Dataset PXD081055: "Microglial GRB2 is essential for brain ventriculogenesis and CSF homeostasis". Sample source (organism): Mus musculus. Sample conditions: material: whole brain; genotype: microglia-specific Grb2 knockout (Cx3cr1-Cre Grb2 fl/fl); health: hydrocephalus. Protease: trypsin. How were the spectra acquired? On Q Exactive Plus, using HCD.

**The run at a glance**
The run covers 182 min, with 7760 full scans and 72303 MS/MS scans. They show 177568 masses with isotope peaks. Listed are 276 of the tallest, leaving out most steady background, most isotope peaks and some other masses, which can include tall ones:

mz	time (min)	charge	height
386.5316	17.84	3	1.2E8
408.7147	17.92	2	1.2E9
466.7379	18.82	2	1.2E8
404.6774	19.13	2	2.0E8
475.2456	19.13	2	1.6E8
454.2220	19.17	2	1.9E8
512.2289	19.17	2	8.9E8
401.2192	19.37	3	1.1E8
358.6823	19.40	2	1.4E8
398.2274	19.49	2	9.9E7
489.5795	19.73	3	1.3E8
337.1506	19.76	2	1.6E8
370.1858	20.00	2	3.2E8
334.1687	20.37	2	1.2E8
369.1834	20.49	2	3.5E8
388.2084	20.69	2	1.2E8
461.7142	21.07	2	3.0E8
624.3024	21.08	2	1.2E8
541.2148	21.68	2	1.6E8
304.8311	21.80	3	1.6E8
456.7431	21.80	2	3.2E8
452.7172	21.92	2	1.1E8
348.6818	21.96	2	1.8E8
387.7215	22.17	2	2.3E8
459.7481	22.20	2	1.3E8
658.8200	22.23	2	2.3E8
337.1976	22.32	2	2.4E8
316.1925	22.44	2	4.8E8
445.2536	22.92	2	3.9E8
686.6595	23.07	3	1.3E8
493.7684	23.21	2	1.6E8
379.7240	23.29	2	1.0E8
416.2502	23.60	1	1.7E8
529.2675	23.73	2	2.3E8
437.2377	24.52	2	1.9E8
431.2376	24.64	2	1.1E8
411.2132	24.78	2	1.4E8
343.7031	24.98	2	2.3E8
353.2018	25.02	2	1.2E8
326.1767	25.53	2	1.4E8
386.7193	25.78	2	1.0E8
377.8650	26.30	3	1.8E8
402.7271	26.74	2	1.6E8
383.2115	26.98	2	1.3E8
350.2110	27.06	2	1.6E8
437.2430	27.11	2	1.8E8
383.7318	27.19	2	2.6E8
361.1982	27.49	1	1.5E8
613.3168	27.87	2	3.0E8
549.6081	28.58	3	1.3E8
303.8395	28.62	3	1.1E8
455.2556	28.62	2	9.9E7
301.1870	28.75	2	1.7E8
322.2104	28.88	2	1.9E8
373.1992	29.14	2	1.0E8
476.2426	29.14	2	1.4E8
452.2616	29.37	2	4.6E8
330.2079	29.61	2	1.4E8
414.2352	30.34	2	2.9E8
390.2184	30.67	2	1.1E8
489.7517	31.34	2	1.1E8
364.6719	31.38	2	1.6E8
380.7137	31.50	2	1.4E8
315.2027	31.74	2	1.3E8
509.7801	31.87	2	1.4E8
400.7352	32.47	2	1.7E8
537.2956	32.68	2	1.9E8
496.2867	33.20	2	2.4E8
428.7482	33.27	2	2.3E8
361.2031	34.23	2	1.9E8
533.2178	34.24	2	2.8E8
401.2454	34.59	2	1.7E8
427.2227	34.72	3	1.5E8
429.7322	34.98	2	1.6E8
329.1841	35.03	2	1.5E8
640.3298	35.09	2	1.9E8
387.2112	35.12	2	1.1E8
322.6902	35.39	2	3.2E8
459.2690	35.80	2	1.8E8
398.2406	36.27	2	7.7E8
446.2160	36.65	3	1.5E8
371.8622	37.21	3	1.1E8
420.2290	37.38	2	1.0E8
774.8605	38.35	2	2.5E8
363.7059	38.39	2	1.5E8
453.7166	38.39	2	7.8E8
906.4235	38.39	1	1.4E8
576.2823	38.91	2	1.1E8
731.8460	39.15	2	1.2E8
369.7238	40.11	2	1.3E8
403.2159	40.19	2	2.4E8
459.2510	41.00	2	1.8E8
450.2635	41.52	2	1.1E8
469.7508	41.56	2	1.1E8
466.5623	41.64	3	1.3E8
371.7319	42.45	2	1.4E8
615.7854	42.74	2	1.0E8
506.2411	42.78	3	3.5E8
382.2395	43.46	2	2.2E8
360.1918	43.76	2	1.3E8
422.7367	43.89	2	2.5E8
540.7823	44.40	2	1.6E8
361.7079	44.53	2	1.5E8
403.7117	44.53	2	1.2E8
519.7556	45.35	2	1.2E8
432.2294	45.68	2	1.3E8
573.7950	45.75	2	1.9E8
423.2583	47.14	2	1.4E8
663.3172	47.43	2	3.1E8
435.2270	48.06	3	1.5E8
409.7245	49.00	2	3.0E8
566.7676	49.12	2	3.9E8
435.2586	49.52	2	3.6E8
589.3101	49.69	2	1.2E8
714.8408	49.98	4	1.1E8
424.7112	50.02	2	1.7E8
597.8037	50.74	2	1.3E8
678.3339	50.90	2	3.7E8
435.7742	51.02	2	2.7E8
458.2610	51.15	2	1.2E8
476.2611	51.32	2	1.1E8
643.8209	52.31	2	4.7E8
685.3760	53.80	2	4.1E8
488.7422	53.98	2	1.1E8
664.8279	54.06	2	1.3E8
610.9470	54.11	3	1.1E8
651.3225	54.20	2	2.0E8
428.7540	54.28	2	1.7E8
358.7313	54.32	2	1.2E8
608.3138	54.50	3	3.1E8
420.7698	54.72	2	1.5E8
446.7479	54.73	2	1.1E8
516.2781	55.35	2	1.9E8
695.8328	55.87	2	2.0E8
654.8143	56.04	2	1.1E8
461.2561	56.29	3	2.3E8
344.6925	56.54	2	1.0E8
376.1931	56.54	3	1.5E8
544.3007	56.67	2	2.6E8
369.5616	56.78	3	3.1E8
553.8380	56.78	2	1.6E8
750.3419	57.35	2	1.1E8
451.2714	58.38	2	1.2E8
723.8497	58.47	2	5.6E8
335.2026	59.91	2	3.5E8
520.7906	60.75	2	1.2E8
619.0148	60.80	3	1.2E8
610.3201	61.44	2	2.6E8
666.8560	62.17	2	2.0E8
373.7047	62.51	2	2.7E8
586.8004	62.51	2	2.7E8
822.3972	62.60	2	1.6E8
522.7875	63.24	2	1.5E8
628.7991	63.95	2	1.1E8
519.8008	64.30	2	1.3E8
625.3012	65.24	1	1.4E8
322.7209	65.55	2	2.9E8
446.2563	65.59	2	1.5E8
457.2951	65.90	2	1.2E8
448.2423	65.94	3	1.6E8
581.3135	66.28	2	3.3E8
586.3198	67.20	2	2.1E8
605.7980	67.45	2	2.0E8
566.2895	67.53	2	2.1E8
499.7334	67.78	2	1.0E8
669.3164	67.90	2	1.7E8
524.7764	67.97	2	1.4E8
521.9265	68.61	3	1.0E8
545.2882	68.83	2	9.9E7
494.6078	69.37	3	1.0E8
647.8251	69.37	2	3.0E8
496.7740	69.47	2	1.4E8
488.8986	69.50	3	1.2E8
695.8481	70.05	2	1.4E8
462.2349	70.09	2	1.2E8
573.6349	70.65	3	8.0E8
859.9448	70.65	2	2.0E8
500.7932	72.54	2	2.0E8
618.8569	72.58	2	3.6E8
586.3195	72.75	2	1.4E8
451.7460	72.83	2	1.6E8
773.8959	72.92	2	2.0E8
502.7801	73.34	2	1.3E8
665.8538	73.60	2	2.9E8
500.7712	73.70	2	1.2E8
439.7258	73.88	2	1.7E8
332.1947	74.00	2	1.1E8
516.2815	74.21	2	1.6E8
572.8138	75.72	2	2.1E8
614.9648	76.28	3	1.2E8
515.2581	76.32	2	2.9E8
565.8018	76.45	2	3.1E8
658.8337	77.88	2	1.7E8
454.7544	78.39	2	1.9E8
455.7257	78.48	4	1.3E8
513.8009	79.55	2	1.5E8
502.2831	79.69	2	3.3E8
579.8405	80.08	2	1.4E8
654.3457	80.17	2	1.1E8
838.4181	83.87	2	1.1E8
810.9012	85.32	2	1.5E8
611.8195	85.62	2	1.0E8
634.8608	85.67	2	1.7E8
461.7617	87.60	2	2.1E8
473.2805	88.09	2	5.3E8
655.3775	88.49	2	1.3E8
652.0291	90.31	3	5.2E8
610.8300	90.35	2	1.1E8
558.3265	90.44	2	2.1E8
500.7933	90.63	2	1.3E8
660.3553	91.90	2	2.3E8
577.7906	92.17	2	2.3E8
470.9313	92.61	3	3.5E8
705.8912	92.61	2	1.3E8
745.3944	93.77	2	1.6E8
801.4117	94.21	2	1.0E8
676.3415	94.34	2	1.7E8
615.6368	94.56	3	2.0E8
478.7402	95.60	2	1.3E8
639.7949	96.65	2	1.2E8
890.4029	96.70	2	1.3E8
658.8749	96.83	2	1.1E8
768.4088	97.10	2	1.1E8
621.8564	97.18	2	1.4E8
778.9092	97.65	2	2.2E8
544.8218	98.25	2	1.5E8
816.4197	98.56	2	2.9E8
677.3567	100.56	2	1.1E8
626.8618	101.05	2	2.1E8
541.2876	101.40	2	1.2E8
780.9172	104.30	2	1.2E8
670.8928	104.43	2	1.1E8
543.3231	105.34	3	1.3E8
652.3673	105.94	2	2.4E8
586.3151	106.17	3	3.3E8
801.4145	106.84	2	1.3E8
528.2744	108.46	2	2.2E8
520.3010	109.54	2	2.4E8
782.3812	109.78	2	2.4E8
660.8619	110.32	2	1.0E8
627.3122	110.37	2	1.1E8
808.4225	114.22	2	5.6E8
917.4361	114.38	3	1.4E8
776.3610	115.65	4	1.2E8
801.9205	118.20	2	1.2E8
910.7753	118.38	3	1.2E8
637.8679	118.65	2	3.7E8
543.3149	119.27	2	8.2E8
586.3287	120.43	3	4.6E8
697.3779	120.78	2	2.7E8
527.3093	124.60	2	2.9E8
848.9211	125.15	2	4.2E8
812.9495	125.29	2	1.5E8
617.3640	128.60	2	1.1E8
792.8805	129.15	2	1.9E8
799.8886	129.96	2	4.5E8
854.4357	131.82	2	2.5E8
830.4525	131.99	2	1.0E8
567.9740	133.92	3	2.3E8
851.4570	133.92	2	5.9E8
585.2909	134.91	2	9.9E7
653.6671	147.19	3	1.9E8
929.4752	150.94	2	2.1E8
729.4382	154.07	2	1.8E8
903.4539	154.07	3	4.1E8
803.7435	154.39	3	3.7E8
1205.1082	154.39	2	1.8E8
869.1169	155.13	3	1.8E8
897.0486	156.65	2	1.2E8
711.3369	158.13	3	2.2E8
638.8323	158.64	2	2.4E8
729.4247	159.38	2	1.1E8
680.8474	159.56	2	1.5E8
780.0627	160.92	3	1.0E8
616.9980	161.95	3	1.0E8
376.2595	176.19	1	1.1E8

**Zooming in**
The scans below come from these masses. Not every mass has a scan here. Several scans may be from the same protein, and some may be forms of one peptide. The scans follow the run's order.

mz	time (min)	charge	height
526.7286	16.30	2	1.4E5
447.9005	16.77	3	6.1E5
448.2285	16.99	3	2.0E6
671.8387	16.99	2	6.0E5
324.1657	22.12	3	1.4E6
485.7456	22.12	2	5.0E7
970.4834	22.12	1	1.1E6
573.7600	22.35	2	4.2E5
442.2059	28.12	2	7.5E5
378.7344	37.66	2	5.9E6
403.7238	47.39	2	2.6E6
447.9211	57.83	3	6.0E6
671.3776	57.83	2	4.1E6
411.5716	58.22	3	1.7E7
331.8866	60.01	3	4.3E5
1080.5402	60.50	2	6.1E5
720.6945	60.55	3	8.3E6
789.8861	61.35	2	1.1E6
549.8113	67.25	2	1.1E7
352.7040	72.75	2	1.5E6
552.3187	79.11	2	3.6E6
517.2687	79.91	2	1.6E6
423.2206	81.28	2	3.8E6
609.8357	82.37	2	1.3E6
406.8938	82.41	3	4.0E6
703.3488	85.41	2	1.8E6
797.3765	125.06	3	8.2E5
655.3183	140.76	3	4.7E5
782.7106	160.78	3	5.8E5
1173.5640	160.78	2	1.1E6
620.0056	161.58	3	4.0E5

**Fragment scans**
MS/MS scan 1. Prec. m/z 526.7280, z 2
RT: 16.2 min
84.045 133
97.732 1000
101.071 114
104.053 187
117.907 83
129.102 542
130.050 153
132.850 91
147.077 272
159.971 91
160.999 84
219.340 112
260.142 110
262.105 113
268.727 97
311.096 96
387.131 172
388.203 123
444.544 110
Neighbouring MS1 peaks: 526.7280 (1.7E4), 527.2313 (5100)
Top hit: MKQQM[Oxidation]QDQ, 98%
From: Septin-5 (Septin5, Q9Z2Q6)
Labelled peaks:
y1	147.077
y2	262.105
b2	260.142
b3	388.203
y1-NH3	130.050
Q-NH3 immonium	84.045
Q immonium	101.071
M immonium	104.053

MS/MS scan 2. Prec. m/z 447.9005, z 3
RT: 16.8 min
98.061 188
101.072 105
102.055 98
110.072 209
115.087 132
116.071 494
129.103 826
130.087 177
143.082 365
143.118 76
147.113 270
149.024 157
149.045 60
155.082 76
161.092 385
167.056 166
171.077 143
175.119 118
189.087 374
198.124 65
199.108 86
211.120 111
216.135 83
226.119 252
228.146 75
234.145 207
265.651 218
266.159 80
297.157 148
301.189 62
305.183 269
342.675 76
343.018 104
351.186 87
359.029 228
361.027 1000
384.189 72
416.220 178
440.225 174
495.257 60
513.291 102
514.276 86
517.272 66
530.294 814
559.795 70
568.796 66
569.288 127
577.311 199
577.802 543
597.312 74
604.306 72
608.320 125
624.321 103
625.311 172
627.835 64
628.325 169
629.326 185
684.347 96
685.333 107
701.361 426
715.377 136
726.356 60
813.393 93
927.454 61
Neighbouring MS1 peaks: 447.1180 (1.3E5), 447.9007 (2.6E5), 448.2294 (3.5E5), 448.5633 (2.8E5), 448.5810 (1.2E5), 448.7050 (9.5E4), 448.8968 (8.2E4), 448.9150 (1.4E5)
Top hit: STARPNGQPQASK, 99%
From: Ras-related protein Rab-5B (Rab5b, P61021)
Labelled peaks:
y1	147.113
y2	234.145
y3	305.183
y5	530.294
y5++	265.651
y7	715.377
y11++	577.311
y12++	627.835
b2	189.087
b4	416.220
b7	684.347
b7++	342.675
y1-H2O	129.103
y1-NH3	130.087
y2-H2O	216.135
y11-NH3++	568.796
b2-H2O	171.077
a2	161.092
internal PQA	297.157
internal PQAS	384.189
Q immonium	101.072

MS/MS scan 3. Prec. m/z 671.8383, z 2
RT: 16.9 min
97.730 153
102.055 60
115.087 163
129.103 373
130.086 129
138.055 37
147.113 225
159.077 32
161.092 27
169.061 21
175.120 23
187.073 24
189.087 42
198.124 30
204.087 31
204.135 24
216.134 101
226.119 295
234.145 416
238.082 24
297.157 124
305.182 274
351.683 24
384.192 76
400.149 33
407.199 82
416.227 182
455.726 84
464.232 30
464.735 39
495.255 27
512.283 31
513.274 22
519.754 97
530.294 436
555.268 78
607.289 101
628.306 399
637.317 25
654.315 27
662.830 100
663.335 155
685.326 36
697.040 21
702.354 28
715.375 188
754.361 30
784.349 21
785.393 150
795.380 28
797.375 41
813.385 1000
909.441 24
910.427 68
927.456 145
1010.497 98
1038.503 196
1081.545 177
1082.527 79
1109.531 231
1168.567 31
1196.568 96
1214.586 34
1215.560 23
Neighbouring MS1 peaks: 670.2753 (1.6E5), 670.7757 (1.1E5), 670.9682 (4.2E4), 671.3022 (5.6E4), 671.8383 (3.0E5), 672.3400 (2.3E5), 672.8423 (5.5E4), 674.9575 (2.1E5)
Against scan 2, this peptide measures about 0.98 Da heavier. Shared peaks include scan 2's b2, b4, y1, y2, y3, y5 and y7. Moved by the same mass: that scan's b7 to 685.326.
Top hit: STARPN[Deamidated]GQPQASK, 99%
From: Ras-related protein Rab-5B (Rab5b, P61021)
Labelled peaks:
y1	147.113
y2	234.145
y3	305.182
y5	530.294
y7	715.375
y9	927.456
y9++	464.232
b2	189.087
b4	416.227
b5	513.274
b6	628.306
b7	685.326
b8	813.385
b8++	407.199
b9	910.427
b9++	455.726
b10	1038.503
b10++	519.754
b11	1109.531
b11++	555.268
b12	1196.568
y1-H2O	129.103
y1-NH3	130.086
y2-H2O	216.134
y5-H2O	512.283
y9-H2O	909.441
b8-H2O	795.380
a2	161.092
a8	785.393
a10	1010.497
a11	1081.545
a12	1168.567
precursor-H2O++	662.830
precursor-NH3++	663.335
internal AS	159.077
internal QP-CO	198.124
internal QP	226.119
internal PQA	297.157

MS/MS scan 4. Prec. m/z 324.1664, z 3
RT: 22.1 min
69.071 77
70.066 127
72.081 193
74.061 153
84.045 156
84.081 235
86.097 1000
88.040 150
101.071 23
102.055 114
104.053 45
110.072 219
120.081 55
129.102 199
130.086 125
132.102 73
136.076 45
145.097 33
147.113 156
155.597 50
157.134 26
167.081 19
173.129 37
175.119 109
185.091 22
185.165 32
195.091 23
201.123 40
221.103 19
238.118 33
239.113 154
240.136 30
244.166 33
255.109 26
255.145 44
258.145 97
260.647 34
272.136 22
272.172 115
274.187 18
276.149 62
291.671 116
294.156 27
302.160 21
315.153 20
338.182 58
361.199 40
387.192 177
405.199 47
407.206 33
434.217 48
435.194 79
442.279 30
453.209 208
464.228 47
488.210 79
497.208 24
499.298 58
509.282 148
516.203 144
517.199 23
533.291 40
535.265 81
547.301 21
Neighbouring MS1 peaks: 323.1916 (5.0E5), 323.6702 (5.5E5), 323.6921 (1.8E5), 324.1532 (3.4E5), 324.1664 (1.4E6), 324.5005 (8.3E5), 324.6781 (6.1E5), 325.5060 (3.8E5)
Top hit: HTVDIEEK, 98%
From: Septin-5 (Septin5, Q9Z2Q6)
Labelled peaks:
y1	147.113
y1++	74.061
y3	405.199
b2	239.113
b3	338.182
b4	453.209
y1-H2O	129.102
y1-NH3	130.086
y2-H2O	258.145
y3-H2O	387.192
b2-H2O	221.103
b4-H2O	435.194
internal TV-CO	173.129
internal TV	201.123
V immonium	72.081
E-H2O immonium	84.045
K-NH3 immonium	84.081
L/I immonium	86.097
D immonium	88.040
E immonium	102.055
H immonium	110.072

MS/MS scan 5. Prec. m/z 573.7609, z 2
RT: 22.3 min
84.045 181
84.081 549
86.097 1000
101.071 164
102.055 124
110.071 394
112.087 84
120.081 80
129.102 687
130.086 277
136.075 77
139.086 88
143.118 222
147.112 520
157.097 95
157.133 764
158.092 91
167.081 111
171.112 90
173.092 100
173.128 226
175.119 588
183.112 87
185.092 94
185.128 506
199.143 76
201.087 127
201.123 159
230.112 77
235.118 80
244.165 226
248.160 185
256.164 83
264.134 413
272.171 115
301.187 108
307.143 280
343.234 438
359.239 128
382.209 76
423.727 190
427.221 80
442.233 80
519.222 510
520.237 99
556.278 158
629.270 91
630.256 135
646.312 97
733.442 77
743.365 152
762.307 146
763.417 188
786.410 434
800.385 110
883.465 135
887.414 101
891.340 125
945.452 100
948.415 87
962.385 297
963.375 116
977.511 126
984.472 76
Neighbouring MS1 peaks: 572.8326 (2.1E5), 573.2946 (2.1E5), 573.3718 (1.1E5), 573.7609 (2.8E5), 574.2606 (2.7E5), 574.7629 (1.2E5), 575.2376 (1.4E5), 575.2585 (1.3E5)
Top hit: ALAEDQPDC[Carbamidomethyl]K, 99%
From: D-ribitol-5-phosphate cytidylyltransferase (Crppa, Q5RJG7)
Labelled peaks:
y1	147.112
y2	307.143
y4	519.222
y6	762.307
y8	962.385
b2	185.128
b3	256.164
y1-H2O	129.102
y1-NH3	130.086
y5-H2O	629.270
y5-NH3	630.256
a2	157.133
E-H2O immonium	84.045
K-NH3 immonium	84.081
L/I immonium	86.097
Q immonium	101.071
E immonium	102.055

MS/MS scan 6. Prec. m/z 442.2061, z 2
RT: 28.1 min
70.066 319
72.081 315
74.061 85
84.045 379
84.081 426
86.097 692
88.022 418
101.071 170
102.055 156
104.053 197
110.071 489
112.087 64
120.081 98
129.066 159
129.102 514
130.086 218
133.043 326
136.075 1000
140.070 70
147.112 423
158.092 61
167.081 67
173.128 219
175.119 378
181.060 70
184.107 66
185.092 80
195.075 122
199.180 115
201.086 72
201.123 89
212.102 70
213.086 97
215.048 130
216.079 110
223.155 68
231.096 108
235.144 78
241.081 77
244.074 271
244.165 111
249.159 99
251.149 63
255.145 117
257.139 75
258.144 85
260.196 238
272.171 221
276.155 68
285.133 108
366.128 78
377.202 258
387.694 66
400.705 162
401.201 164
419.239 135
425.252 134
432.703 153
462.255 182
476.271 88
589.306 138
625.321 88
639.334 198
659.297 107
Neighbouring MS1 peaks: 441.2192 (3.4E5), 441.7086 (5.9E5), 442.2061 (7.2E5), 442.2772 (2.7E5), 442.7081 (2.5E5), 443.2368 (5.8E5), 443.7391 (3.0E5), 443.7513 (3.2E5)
Top hit: EEYSDLK, 98%
From: Attractin (Atrn, Q9WU60)
Labelled peaks:
y1	147.112
y2	260.196
y4	462.255
y5	625.321
y1-H2O	129.102
y1-NH3	130.086
b2-H2O	241.081
a1	102.055
a2	231.096
internal YSD	366.128
E-H2O immonium	84.045
K-NH3 immonium	84.081
L/I immonium	86.097
Y immonium	136.075

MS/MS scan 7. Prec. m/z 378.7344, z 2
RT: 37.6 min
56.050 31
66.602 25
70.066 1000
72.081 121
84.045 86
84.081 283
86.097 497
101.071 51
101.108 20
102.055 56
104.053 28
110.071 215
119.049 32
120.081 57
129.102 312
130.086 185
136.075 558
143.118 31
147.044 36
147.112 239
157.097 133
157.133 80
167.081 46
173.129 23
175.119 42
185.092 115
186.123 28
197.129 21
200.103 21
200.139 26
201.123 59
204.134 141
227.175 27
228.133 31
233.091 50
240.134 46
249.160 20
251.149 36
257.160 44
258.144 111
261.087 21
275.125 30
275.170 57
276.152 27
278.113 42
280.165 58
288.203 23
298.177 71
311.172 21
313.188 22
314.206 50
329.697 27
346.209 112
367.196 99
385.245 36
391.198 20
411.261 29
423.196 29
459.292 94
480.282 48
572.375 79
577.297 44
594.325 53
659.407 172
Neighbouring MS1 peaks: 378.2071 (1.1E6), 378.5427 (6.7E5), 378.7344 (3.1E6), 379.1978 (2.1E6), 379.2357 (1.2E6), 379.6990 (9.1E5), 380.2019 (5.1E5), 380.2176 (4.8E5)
Top hit: PSLLAQK, 99%
From: AP-2 complex subunit mu (Ap2m1, P84091)
Labelled peaks:
y1	147.112
y2	275.170
y3	346.209
y4	459.292
y5	572.375
y6	659.407
b2	185.092
b3	298.177
b4	411.261
y1-H2O	129.102
y1-NH3	130.086
y2-H2O	257.160
y2-NH3	258.144
b2-H2O	167.081
b3-H2O	280.165
a2	157.097
internal SL-CO	173.129
internal AQ	200.103
internal SL	201.123
internal LL	227.175
internal LAQ	313.188
internal SLL	314.206
internal SLLA	385.245
P immonium	70.066
Q-NH3 immonium	84.045
K-NH3 immonium	84.081
L/I immonium	86.097
Q immonium	101.071
K immonium	101.108

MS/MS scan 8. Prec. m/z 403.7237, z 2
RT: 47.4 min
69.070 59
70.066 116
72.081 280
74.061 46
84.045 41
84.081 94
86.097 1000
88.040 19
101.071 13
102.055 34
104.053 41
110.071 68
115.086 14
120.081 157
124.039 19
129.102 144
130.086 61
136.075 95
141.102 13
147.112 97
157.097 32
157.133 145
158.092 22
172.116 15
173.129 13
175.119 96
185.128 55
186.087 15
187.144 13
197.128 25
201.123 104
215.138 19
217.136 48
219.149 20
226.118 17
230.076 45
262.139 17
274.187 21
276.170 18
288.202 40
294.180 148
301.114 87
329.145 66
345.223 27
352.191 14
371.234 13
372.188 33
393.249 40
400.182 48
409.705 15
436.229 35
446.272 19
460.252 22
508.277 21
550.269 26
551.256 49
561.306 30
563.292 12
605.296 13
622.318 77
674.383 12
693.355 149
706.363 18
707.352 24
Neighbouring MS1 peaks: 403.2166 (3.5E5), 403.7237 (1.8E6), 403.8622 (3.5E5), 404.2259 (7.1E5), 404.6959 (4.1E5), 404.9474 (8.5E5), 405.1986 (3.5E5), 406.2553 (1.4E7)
Top hit: IANDVFK, 99%
From: Long-chain fatty acid transport protein 4 (Slc27a4, Q91VE0)
Labelled peaks:
y1	147.112
y2	294.180
y3	393.249
y4	508.277
y5	622.318
y6	693.355
b2	185.128
y1-H2O	129.102
y1-NH3	130.086
y2-H2O	276.170
y5-NH3	605.296
a2	157.133
internal AN-CO	158.092
internal AN	186.087
internal ND	230.076
internal AND	301.114
internal NDV	329.145
internal ANDV	400.182
V immonium	72.081
K-NH3 immonium	84.081
L/I immonium	86.097
D immonium	88.040
F immonium	120.081

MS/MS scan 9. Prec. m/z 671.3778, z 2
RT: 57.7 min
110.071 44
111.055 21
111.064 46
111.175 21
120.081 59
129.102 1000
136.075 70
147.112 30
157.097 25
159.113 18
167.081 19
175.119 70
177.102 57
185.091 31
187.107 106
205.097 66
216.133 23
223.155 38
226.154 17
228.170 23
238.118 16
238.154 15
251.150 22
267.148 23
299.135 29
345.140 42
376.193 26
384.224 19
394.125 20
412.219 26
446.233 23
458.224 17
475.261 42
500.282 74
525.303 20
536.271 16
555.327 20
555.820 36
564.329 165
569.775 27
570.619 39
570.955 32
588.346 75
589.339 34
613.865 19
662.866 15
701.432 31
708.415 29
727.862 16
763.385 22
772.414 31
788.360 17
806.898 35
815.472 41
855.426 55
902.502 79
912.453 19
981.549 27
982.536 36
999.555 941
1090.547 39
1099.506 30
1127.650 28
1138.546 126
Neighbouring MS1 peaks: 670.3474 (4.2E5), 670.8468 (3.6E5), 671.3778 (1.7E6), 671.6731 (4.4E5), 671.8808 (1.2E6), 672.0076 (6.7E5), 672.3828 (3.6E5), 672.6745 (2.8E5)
Top hit: DVKPSNILVNSR, 99%
From: Dual specificity mitogen-activated protein kinase kinase 1 (Map2k1, P31938) (or a close relative)
Labelled peaks:
y1	175.119
y3	376.193
y4	475.261
y5	588.346
y6	701.432
y7	815.472
y8	902.502
y9	999.555
y9++	500.282
y10	1127.650
y10++	564.329
y11++	613.865
y9-H2O	981.549
y9-NH3	982.536
y10-H2O++	555.327
y10-NH3++	555.820
a2	187.107
precursor-NH3++	662.866
internal PS-CO	157.097
internal PS-H2O	167.081
internal PS	185.091
internal KP	226.154
internal VK	228.170
internal PSN	299.135
internal PSNI	412.219
internal PSNIL	525.303

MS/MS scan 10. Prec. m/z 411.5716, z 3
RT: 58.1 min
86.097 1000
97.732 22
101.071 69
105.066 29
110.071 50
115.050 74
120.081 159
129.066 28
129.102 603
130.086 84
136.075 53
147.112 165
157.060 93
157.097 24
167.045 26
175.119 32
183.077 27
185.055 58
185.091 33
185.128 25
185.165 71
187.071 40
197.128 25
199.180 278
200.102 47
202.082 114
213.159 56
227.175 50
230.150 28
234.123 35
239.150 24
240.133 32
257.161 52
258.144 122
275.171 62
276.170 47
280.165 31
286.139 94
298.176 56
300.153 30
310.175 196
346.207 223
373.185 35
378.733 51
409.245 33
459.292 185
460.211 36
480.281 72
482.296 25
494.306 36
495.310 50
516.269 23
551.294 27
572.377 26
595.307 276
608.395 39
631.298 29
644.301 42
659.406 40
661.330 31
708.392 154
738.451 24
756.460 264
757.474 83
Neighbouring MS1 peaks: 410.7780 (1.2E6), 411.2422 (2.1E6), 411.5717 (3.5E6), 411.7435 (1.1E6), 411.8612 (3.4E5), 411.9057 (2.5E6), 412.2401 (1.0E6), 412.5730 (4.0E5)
Against scan 7, the neutral mass is about 476.24 Da heavier. The peaks in common include scan 7's y1, y2, y3, y4, y5 and y6. Shifted by that mass: that scan's b2 to 661.330 (b6 here).
Top hit: SNFKPSLLAQK, 99%
From: AP-2 complex subunit mu (Ap2m1, P84091)
Labelled peaks:
y1	147.112
y2	275.171
y3	346.207
y4	459.292
y4++	230.150
y5	572.377
y6	659.406
y7	756.460
y7++	378.733
b2	202.082
b6	661.330
y1-H2O	129.102
y1-NH3	130.086
y2-H2O	257.161
y2-NH3	258.144
y7-H2O	738.451
b2-NH3	185.055
b6-NH3	644.301
internal PS-CO	157.097
internal PS	185.091
internal LA	185.128
internal LL-CO	199.180
internal AQ	200.102
internal LL	227.175
internal FK	276.170
internal PSL-H2O	280.165
internal PSL	298.176
internal PSLLA	482.296
L/I immonium	86.097
Q immonium	101.071
F immonium	120.081

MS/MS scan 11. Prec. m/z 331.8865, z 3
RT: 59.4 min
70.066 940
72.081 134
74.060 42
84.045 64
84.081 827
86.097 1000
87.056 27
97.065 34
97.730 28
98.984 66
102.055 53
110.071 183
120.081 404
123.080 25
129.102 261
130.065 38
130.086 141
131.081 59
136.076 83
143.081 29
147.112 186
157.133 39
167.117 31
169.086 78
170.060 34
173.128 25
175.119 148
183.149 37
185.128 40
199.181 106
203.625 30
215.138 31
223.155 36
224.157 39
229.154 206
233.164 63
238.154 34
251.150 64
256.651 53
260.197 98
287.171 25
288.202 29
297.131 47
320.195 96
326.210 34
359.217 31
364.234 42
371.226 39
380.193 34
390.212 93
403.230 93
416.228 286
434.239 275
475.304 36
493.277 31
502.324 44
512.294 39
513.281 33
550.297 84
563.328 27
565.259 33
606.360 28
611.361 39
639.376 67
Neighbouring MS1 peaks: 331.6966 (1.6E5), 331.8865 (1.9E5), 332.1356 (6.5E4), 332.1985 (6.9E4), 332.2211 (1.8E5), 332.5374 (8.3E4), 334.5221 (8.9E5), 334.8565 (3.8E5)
Top hit: KLIHLEIK, 40%
From: Dual specificity mitogen-activated protein kinase kinase 1 (Map2k1, P31938) (or a close relative), if the peptide is right
Labelled peaks:
y1	147.112
y1++	74.060
y2	260.197
y4	502.324
y5	639.376
y5++	320.195
y1-H2O	129.102
y1-NH3	130.086
y3-H2O	371.226
b4-NH3	475.304
b4-NH3++	238.154
b6-NH3++	359.217
precursor-NH3+++	326.210
internal LIH	364.234
internal HLE	380.193
internal IHLE	493.277
E-H2O immonium	84.045
K-NH3 immonium	84.081
L/I immonium	86.097
E immonium	102.055
H immonium	110.071

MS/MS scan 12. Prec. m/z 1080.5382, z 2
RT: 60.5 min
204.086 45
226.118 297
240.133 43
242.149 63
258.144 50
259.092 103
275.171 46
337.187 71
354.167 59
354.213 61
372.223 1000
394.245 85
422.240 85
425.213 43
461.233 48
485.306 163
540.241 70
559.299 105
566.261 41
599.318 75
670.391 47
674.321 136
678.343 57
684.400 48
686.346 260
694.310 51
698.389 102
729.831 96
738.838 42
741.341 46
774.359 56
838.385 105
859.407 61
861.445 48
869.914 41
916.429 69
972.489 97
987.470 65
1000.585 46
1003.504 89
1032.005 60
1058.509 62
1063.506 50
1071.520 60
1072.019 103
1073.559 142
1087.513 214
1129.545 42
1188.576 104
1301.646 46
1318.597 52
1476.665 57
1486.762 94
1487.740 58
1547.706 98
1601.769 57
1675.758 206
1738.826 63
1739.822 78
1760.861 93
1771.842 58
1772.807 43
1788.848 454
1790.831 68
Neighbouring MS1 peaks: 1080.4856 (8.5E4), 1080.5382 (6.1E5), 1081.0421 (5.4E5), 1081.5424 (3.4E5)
Top hit: PGPGLHDNAIDSGSSAAQLPQK, 99%
From: Syndecan-3 (Sdc3, Q64519)
Labelled peaks:
y2	275.171
y3	372.223
y4	485.306
y6	684.400
y11	1073.559
y12	1188.576
y13	1301.646
y15	1486.762
y16	1601.769
y17	1738.826
y17++	869.914
y20++	1003.504
y21++	1032.005
b5	422.240
b6	559.299
b7	674.321
b9	859.407
b10	972.489
b11	1087.513
b14	1318.597
b16	1476.665
b16++	738.838
b17	1547.706
b17++	774.359
b18	1675.758
b18++	838.385
b19	1788.848
y2-NH3	258.144
y3-H2O	354.213
y14-NH3++	678.343
b15-H2O++	694.310
b16-H2O++	729.831
b19-NH3	1771.842
a5	394.245
a19	1760.861
precursor-H2O++	1071.520
precursor-NH3++	1072.019
internal PQ	226.118
internal QL	242.149
y17 isotope	1739.822

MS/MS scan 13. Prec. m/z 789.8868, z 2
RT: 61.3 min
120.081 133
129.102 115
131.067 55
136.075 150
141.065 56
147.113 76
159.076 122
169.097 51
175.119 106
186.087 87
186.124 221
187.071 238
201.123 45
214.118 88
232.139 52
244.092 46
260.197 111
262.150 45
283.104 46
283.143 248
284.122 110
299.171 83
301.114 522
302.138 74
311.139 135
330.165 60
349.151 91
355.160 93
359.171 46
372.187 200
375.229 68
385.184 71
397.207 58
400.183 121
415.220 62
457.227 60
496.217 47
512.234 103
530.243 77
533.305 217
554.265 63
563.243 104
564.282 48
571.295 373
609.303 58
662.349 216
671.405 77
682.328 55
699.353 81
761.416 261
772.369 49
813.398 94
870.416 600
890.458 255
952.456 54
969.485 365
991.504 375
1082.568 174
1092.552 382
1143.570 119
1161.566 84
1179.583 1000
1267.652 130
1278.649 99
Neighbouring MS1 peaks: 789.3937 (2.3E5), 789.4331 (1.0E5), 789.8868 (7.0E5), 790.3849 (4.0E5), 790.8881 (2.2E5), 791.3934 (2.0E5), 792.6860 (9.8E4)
Top hit: GENVSTTEVEGTLSR, 99%
From: Long-chain fatty acid transport protein 4 (Slc27a4, Q91VE0)
Labelled peaks:
y1	175.119
y2	262.150
y5	533.305
y6	662.349
y7	761.416
y8	890.458
y9	991.504
y10	1092.552
y11	1179.583
y12	1278.649
b2	187.071
b3	301.114
b4	400.183
y11-H2O	1161.566
b3-H2O	283.104
a2	159.076
a4	372.187
internal NV-CO	186.124
internal LS	201.123
internal NV	214.118
internal EN	244.092
internal TEV	330.165

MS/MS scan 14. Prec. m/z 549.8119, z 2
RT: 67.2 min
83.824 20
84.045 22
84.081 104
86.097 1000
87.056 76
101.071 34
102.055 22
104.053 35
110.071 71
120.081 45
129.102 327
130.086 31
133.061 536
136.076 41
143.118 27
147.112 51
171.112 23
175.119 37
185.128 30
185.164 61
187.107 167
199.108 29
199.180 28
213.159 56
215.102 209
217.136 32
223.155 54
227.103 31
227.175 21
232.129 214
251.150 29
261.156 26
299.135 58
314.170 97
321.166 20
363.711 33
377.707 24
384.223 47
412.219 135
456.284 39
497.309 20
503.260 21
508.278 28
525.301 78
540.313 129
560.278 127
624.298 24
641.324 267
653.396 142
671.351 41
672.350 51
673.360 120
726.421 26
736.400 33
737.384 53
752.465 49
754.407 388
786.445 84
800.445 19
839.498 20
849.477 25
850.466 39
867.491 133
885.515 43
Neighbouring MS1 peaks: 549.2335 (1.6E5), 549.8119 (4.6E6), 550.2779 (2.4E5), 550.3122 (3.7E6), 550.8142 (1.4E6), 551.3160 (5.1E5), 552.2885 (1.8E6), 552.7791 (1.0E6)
Top hit: DVKPSNILVN, 98%
From: Dual specificity mitogen-activated protein kinase kinase 1 (Map2k1, P31938) (or a close relative)
Labelled peaks:
y1	133.061
y2	232.129
b2	215.102
b6	641.324
b6++	321.166
b7	754.407
b7++	377.707
b8	867.491
b6-NH3	624.298
b7-H2O	736.400
b7-NH3	737.384
b8-H2O	849.477
b8-NH3	850.466
a2	187.107
a8	839.498
internal LV-CO	185.164
internal IL-CO	199.180
internal LV	213.159
internal IL	227.175
internal PSN	299.135
internal PSNI	412.219
internal PSNIL	525.301
K-NH3 immonium	84.081
L/I immonium	86.097
N immonium	87.056

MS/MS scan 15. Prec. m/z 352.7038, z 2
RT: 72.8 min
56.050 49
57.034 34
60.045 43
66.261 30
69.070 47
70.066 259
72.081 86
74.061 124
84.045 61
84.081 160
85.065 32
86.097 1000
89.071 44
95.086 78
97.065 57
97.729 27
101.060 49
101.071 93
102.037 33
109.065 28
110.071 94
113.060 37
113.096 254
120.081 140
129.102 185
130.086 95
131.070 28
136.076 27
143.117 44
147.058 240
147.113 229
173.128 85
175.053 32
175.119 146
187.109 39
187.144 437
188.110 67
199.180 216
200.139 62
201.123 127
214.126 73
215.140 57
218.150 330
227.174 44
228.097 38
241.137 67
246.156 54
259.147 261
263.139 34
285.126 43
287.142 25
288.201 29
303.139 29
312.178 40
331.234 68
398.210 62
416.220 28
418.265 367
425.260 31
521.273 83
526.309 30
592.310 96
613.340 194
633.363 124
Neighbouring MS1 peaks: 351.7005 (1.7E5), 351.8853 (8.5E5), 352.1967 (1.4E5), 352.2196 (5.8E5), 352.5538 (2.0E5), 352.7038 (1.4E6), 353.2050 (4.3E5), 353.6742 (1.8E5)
Top hit: unknown

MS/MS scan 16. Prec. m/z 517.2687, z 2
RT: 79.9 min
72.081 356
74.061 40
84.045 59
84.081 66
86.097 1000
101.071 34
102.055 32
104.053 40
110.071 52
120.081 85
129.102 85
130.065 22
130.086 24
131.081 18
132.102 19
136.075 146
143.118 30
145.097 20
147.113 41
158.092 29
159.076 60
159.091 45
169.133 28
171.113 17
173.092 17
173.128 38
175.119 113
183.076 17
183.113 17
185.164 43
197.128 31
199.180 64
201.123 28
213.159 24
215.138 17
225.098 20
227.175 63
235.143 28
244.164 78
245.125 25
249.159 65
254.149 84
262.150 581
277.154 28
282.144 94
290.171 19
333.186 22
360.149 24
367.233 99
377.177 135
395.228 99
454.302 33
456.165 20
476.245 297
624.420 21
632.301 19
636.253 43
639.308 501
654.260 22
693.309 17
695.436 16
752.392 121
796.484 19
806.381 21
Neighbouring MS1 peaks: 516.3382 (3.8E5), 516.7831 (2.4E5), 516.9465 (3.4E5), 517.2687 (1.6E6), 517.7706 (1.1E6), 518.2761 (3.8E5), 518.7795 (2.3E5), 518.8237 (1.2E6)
Top hit: [Gln->pyro-Glu]-QAVLYVDSR, 99%
From: Ketimine reductase mu-crystallin (Crym, O54983)
Labelled peaks:
y1	175.119
y2	262.150
y3	377.177
y4	476.245
y5	639.308
y6	752.392
b2	183.076
b3	282.144
b4	395.228
y1-NH3	158.092
y2-NH3	245.125
y3-NH3	360.149
a1	84.045
a3	254.149
a4	367.233
internal AV-CO	143.118
internal AV	171.113
internal VL-CO	185.164
internal VL	213.159
internal LY-CO	249.159
internal LY	277.154
V immonium	72.081
L/I immonium	86.097
Q immonium	101.071
Y immonium	136.075

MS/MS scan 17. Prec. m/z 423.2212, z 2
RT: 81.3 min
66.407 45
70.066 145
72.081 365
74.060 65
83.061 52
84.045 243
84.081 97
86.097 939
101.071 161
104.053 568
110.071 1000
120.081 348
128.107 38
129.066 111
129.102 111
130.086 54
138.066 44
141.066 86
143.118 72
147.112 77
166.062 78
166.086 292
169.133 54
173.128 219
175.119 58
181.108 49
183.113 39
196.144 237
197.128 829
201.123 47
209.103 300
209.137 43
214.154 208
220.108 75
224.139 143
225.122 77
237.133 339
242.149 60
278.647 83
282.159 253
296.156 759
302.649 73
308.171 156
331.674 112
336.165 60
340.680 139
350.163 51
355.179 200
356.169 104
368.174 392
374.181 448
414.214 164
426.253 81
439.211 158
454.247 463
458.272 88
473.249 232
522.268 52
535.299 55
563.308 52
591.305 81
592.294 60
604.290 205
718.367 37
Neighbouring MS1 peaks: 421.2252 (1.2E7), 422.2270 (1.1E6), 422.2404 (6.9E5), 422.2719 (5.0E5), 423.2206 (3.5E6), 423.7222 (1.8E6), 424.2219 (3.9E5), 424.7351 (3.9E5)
Top hit: QLMVHAF, 90%
From: Dual specificity mitogen-activated protein kinase kinase 1 (Map2k1, P31938)
Labelled peaks:
y1	166.086
y3	374.181
y4	473.249
y5	604.290
y5++	302.649
b2	242.149
b6++	340.680
y3-H2O	356.169
b2-H2O	224.139
b2-NH3	225.122
b3-H2O	355.179
b4-H2O	454.247
b5-H2O	591.305
b5-NH3	592.294
b5-H2O++	296.156
b6-H2O++	331.674
a1	101.071
a2	214.154
precursor-H2O++	414.214
internal HA-CO	181.108
internal HA	209.103
internal VH-CO	209.137
internal VH	237.133
internal VHA	308.171
internal MVH	368.174
internal MVHA	439.211
V immonium	72.081
Q-NH3 immonium	84.045
L/I immonium	86.097
M immonium	104.053
H immonium	110.071
F immonium	120.081

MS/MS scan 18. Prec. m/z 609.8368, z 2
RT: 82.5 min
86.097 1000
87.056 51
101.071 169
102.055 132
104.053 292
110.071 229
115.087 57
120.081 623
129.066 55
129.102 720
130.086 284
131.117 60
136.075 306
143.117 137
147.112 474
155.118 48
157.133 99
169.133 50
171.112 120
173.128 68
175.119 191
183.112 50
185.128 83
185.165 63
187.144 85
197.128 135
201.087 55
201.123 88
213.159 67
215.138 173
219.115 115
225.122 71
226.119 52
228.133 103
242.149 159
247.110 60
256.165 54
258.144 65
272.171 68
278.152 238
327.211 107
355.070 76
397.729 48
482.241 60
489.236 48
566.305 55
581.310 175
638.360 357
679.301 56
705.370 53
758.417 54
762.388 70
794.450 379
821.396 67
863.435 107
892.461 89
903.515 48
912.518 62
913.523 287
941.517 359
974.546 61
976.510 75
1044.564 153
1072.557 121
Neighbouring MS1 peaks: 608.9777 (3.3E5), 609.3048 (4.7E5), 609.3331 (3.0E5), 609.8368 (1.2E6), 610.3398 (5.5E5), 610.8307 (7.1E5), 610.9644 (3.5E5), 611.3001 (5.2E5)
Top hit: GLRPVDVGFMK, 99%
From: Septin-5 (Septin5, Q9Z2Q6)
Labelled peaks:
y1	147.112
y2	278.152
y4	482.241
y5	581.310
y8	892.461
b2	171.112
b3	327.211
b6	638.360
b8	794.450
b8++	397.729
b9	941.517
b10	1072.557
y1-H2O	129.102
y1-NH3	130.086
a2	143.117
a9	913.523
a10	1044.564
internal PV-CO	169.133
internal PV	197.128
L/I immonium	86.097
M immonium	104.053
F immonium	120.081

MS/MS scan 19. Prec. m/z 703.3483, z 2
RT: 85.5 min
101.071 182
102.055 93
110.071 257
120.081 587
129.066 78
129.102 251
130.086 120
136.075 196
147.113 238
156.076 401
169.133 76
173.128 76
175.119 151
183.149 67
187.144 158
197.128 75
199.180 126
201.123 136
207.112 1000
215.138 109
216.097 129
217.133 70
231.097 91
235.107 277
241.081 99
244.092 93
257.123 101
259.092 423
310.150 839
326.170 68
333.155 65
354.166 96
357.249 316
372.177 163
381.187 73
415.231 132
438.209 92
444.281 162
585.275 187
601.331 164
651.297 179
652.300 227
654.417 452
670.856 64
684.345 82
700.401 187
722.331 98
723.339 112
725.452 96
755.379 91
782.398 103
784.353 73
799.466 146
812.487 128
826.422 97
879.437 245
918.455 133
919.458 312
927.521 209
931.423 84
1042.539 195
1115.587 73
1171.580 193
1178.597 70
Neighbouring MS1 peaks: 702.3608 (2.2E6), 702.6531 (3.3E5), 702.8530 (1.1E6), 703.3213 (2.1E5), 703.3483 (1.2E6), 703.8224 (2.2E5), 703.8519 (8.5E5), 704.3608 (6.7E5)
Top hit: SFEDDSAPLSPLK, 99%
From: Gamma-adducin (Add3, Q9QYB5)
Labelled peaks:
y1	147.113
y3	357.249
y4	444.281
y6	654.417
y7	725.452
y8	812.487
y9	927.521
y10	1042.539
y11	1171.580
b2	235.107
y1-H2O	129.102
y1-NH3	130.086
a2	207.112
E immonium	102.055
F immonium	120.081

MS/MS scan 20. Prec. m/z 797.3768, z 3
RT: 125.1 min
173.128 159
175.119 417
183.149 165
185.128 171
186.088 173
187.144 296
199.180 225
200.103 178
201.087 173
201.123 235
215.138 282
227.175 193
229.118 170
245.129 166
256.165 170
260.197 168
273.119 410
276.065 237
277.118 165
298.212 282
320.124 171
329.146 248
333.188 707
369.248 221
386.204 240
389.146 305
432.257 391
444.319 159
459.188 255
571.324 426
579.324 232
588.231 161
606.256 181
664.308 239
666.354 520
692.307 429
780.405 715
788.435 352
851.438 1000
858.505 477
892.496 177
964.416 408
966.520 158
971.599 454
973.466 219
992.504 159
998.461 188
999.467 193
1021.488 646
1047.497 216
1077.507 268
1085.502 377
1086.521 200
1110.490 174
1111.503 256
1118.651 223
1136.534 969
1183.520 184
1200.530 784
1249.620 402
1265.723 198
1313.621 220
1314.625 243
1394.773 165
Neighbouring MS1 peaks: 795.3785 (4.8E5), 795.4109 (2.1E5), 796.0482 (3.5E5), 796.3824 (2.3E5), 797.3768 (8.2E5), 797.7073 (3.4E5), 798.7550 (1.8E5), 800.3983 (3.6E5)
Top hit: LC[Carbamidomethyl]DFGVSGQLIDSM[Oxidation]ANSFVGTR, 99%
From: Dual specificity mitogen-activated protein kinase kinase 1 (Map2k1, P31938) (or a close relative)
Labelled peaks:
y1	175.119
y3	333.188
y4	432.257
y5	579.324
y6	666.354
y7	780.405
y8	851.438
y9	998.461
y10	1085.502
y11	1200.530
y12	1313.621
b3	389.146
b6	692.307
b9	964.416
b10	1077.507
y11-CH4SO	1136.534
y11-NH3	1183.520
y12-CH4SO	1249.620
a6	664.308
internal SGQ	273.119
internal DFG	320.124
internal SGQL	386.204
y9 isotope	999.467
y12 isotope	1314.625

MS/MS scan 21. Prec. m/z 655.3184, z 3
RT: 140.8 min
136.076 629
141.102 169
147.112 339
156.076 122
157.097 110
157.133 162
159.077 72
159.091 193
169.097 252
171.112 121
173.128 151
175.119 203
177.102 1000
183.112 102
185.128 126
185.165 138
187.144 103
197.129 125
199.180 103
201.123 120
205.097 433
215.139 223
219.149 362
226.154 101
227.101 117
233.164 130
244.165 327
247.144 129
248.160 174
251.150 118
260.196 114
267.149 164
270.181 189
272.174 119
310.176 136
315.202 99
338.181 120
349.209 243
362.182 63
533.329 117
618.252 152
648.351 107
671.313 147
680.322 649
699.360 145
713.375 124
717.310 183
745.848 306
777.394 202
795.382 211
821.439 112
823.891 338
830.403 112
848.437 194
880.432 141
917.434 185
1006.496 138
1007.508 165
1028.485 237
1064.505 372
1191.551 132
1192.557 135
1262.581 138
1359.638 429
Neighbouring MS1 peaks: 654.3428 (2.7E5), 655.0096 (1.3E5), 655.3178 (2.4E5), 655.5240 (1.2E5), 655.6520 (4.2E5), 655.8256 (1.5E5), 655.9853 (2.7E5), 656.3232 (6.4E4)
Top hit: no confident match

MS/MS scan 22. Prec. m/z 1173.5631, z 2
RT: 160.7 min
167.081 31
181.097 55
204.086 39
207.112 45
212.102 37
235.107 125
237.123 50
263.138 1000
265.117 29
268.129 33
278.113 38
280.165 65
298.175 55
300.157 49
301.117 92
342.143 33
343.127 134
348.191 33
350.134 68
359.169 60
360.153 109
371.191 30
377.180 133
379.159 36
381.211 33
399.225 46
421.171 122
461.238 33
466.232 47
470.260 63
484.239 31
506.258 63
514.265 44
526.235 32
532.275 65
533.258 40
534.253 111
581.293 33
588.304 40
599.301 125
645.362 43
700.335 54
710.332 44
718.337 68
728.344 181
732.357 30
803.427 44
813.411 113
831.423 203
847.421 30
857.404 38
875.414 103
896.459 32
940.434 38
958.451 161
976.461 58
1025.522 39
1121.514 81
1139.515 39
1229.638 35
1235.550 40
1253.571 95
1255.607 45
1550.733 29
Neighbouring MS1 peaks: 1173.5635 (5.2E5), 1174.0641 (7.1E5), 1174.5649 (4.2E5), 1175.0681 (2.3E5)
Top hit: YAIGEPTVPSTLAEEFTYNPF, 90%
From: Hydroxyacylglutathione hydrolase, mitochondrial (Hagh, Q99KB8)
Labelled peaks:
y2	263.138
y3	377.180
b2	235.107
b3	348.191
b5	534.253
b7	732.357
b8	831.423
b12	1229.638
y3-H2O	359.169
y3-NH3	360.153
b8-H2O	813.411
a2	207.112
a5	506.258
a8	803.427
internal PTV-H2O	280.165
internal PTV	298.175
internal IGE	300.157
internal AIGE	371.191
internal TYN	379.159
internal PSTL	399.225
internal PSTLA	470.260
internal PSTLAE	599.301

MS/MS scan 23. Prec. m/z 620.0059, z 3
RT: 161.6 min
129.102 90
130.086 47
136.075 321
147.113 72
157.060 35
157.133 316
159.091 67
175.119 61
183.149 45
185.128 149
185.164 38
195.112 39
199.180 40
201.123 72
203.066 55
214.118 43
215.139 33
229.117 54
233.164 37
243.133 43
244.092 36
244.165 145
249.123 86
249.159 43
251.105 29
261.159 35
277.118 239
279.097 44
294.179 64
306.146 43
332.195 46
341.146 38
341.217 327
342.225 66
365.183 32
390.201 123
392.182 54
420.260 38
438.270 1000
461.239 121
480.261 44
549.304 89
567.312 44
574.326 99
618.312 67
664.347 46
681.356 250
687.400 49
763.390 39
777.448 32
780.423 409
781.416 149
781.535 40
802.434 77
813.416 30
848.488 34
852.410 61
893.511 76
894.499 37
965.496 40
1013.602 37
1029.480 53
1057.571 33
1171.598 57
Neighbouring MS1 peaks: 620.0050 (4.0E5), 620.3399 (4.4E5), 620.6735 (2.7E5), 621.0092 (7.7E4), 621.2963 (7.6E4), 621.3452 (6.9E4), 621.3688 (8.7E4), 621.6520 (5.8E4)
Top hit: AIFELLDYIVNEPPPK, 99%
From: Dual specificity mitogen-activated protein kinase kinase 1 (Map2k1, P31938) (or a close relative)
Labelled peaks:
y1	147.113
y2	244.165
y3	341.217
y4	438.270
y5	567.312
y6	681.356
y7	780.423
y8	893.511
y10	1171.598
b2	185.128
b3	332.195
b4	461.239
b5	574.326
b6	687.400
b7	802.434
b8	965.496
y1-H2O	129.102
y1-NH3	130.086
y4-H2O	420.260
y5-H2O	549.304
y7-NH3	763.390
a2	157.133
internal PP	195.112
internal LD-CO	201.123
internal VN	214.118
internal EL-CO	215.139
internal LD	229.117
internal IF-CO	233.164
internal EL	243.133
internal NE	244.092
internal FE-CO	249.123
internal DY-CO	251.105
internal IF	261.159
internal FE	277.118
internal DY	279.097
internal NEP	341.146
internal IFE	390.201
internal LDY	392.182
Y immonium	136.075

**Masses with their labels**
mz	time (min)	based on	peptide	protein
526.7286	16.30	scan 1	MKQQM[Oxidation]QDQ	Septin5
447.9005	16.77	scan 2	STARPNGQPQASK	Rab5b
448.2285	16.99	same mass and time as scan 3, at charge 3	STARPN[Deamidated]GQPQASK	Rab5b
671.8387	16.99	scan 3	STARPN[Deamidated]GQPQASK	Rab5b
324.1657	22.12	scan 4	HTVDIEEK	Septin5
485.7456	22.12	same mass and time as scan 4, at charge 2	HTVDIEEK	Septin5
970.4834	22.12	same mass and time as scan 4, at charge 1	HTVDIEEK	Septin5
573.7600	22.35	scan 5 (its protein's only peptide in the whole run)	ALAEDQPDC[Carbamidomethyl]K	Crppa (rests on one peptide)
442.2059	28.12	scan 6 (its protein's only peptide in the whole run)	EEYSDLK	Atrn (rests on one peptide)
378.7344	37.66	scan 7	PSLLAQK	Ap2m1
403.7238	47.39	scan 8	IANDVFK	Slc27a4
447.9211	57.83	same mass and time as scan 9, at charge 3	DVKPSNILVNSR	Map2k1 (or a close relative)
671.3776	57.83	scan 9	DVKPSNILVNSR	Map2k1 (or a close relative)
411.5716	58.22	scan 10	SNFKPSLLAQK	Ap2m1
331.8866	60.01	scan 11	KLIHLEIK (only a guess)	Map2k1 (or a close relative), if the peptide is right
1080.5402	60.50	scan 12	PGPGLHDNAIDSGSSAAQLPQK	Sdc3
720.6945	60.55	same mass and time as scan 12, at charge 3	PGPGLHDNAIDSGSSAAQLPQK	Sdc3
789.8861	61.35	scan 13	GENVSTTEVEGTLSR	Slc27a4
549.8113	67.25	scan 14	DVKPSNILVN	Map2k1 (or a close relative)
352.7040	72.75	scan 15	unlabelled	-
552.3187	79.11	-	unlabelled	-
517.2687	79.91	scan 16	[Gln->pyro-Glu]-QAVLYVDSR	Crym
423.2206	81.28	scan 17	QLMVHAF	Map2k1
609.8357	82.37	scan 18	GLRPVDVGFMK	Septin5
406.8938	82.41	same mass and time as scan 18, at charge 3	GLRPVDVGFMK	Septin5
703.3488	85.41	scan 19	SFEDDSAPLSPLK	Add3
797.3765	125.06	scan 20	LC[Carbamidomethyl]DFGVSGQLIDSM[Oxidation]ANSFVGTR	Map2k1 (or a close relative)
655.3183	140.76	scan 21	unlabelled	-
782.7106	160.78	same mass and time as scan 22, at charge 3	YAIGEPTVPSTLAEEFTYNPF	Hagh
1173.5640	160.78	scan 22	YAIGEPTVPSTLAEEFTYNPF	Hagh
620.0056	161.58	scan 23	AIFELLDYIVNEPPPK	Map2k1 (or a close relative)

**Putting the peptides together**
- Scans 1, 4 and 18: 3 peptides of Septin-5 (Septin5, Q9Z2Q6). These scans cover residues 91-98, 166-176 and 362-369 of its 369 residues.
- Scans 7 and 10: 2 peptides of AP-2 complex subunit mu (Ap2m1, P84091). These scans cover residues 309-319 of its 435 residues.
- Scans 8 and 13: 2 peptides of Long-chain fatty acid transport protein 4 (Slc27a4, Q91VE0). These scans cover residues 473-479 and 513-527 of its 643 residues.
- Scans 9, 14, 17, 20 and 23: 5 peptides of Dual specificity mitogen-activated protein kinase kinase 1 (Map2k1, P31938). These scans cover residues 190-201, 206-227, 309-324 and 354-360 of its 393 residues. 4 of the peptides could also come from a close relative. Scan 11 may belong here too.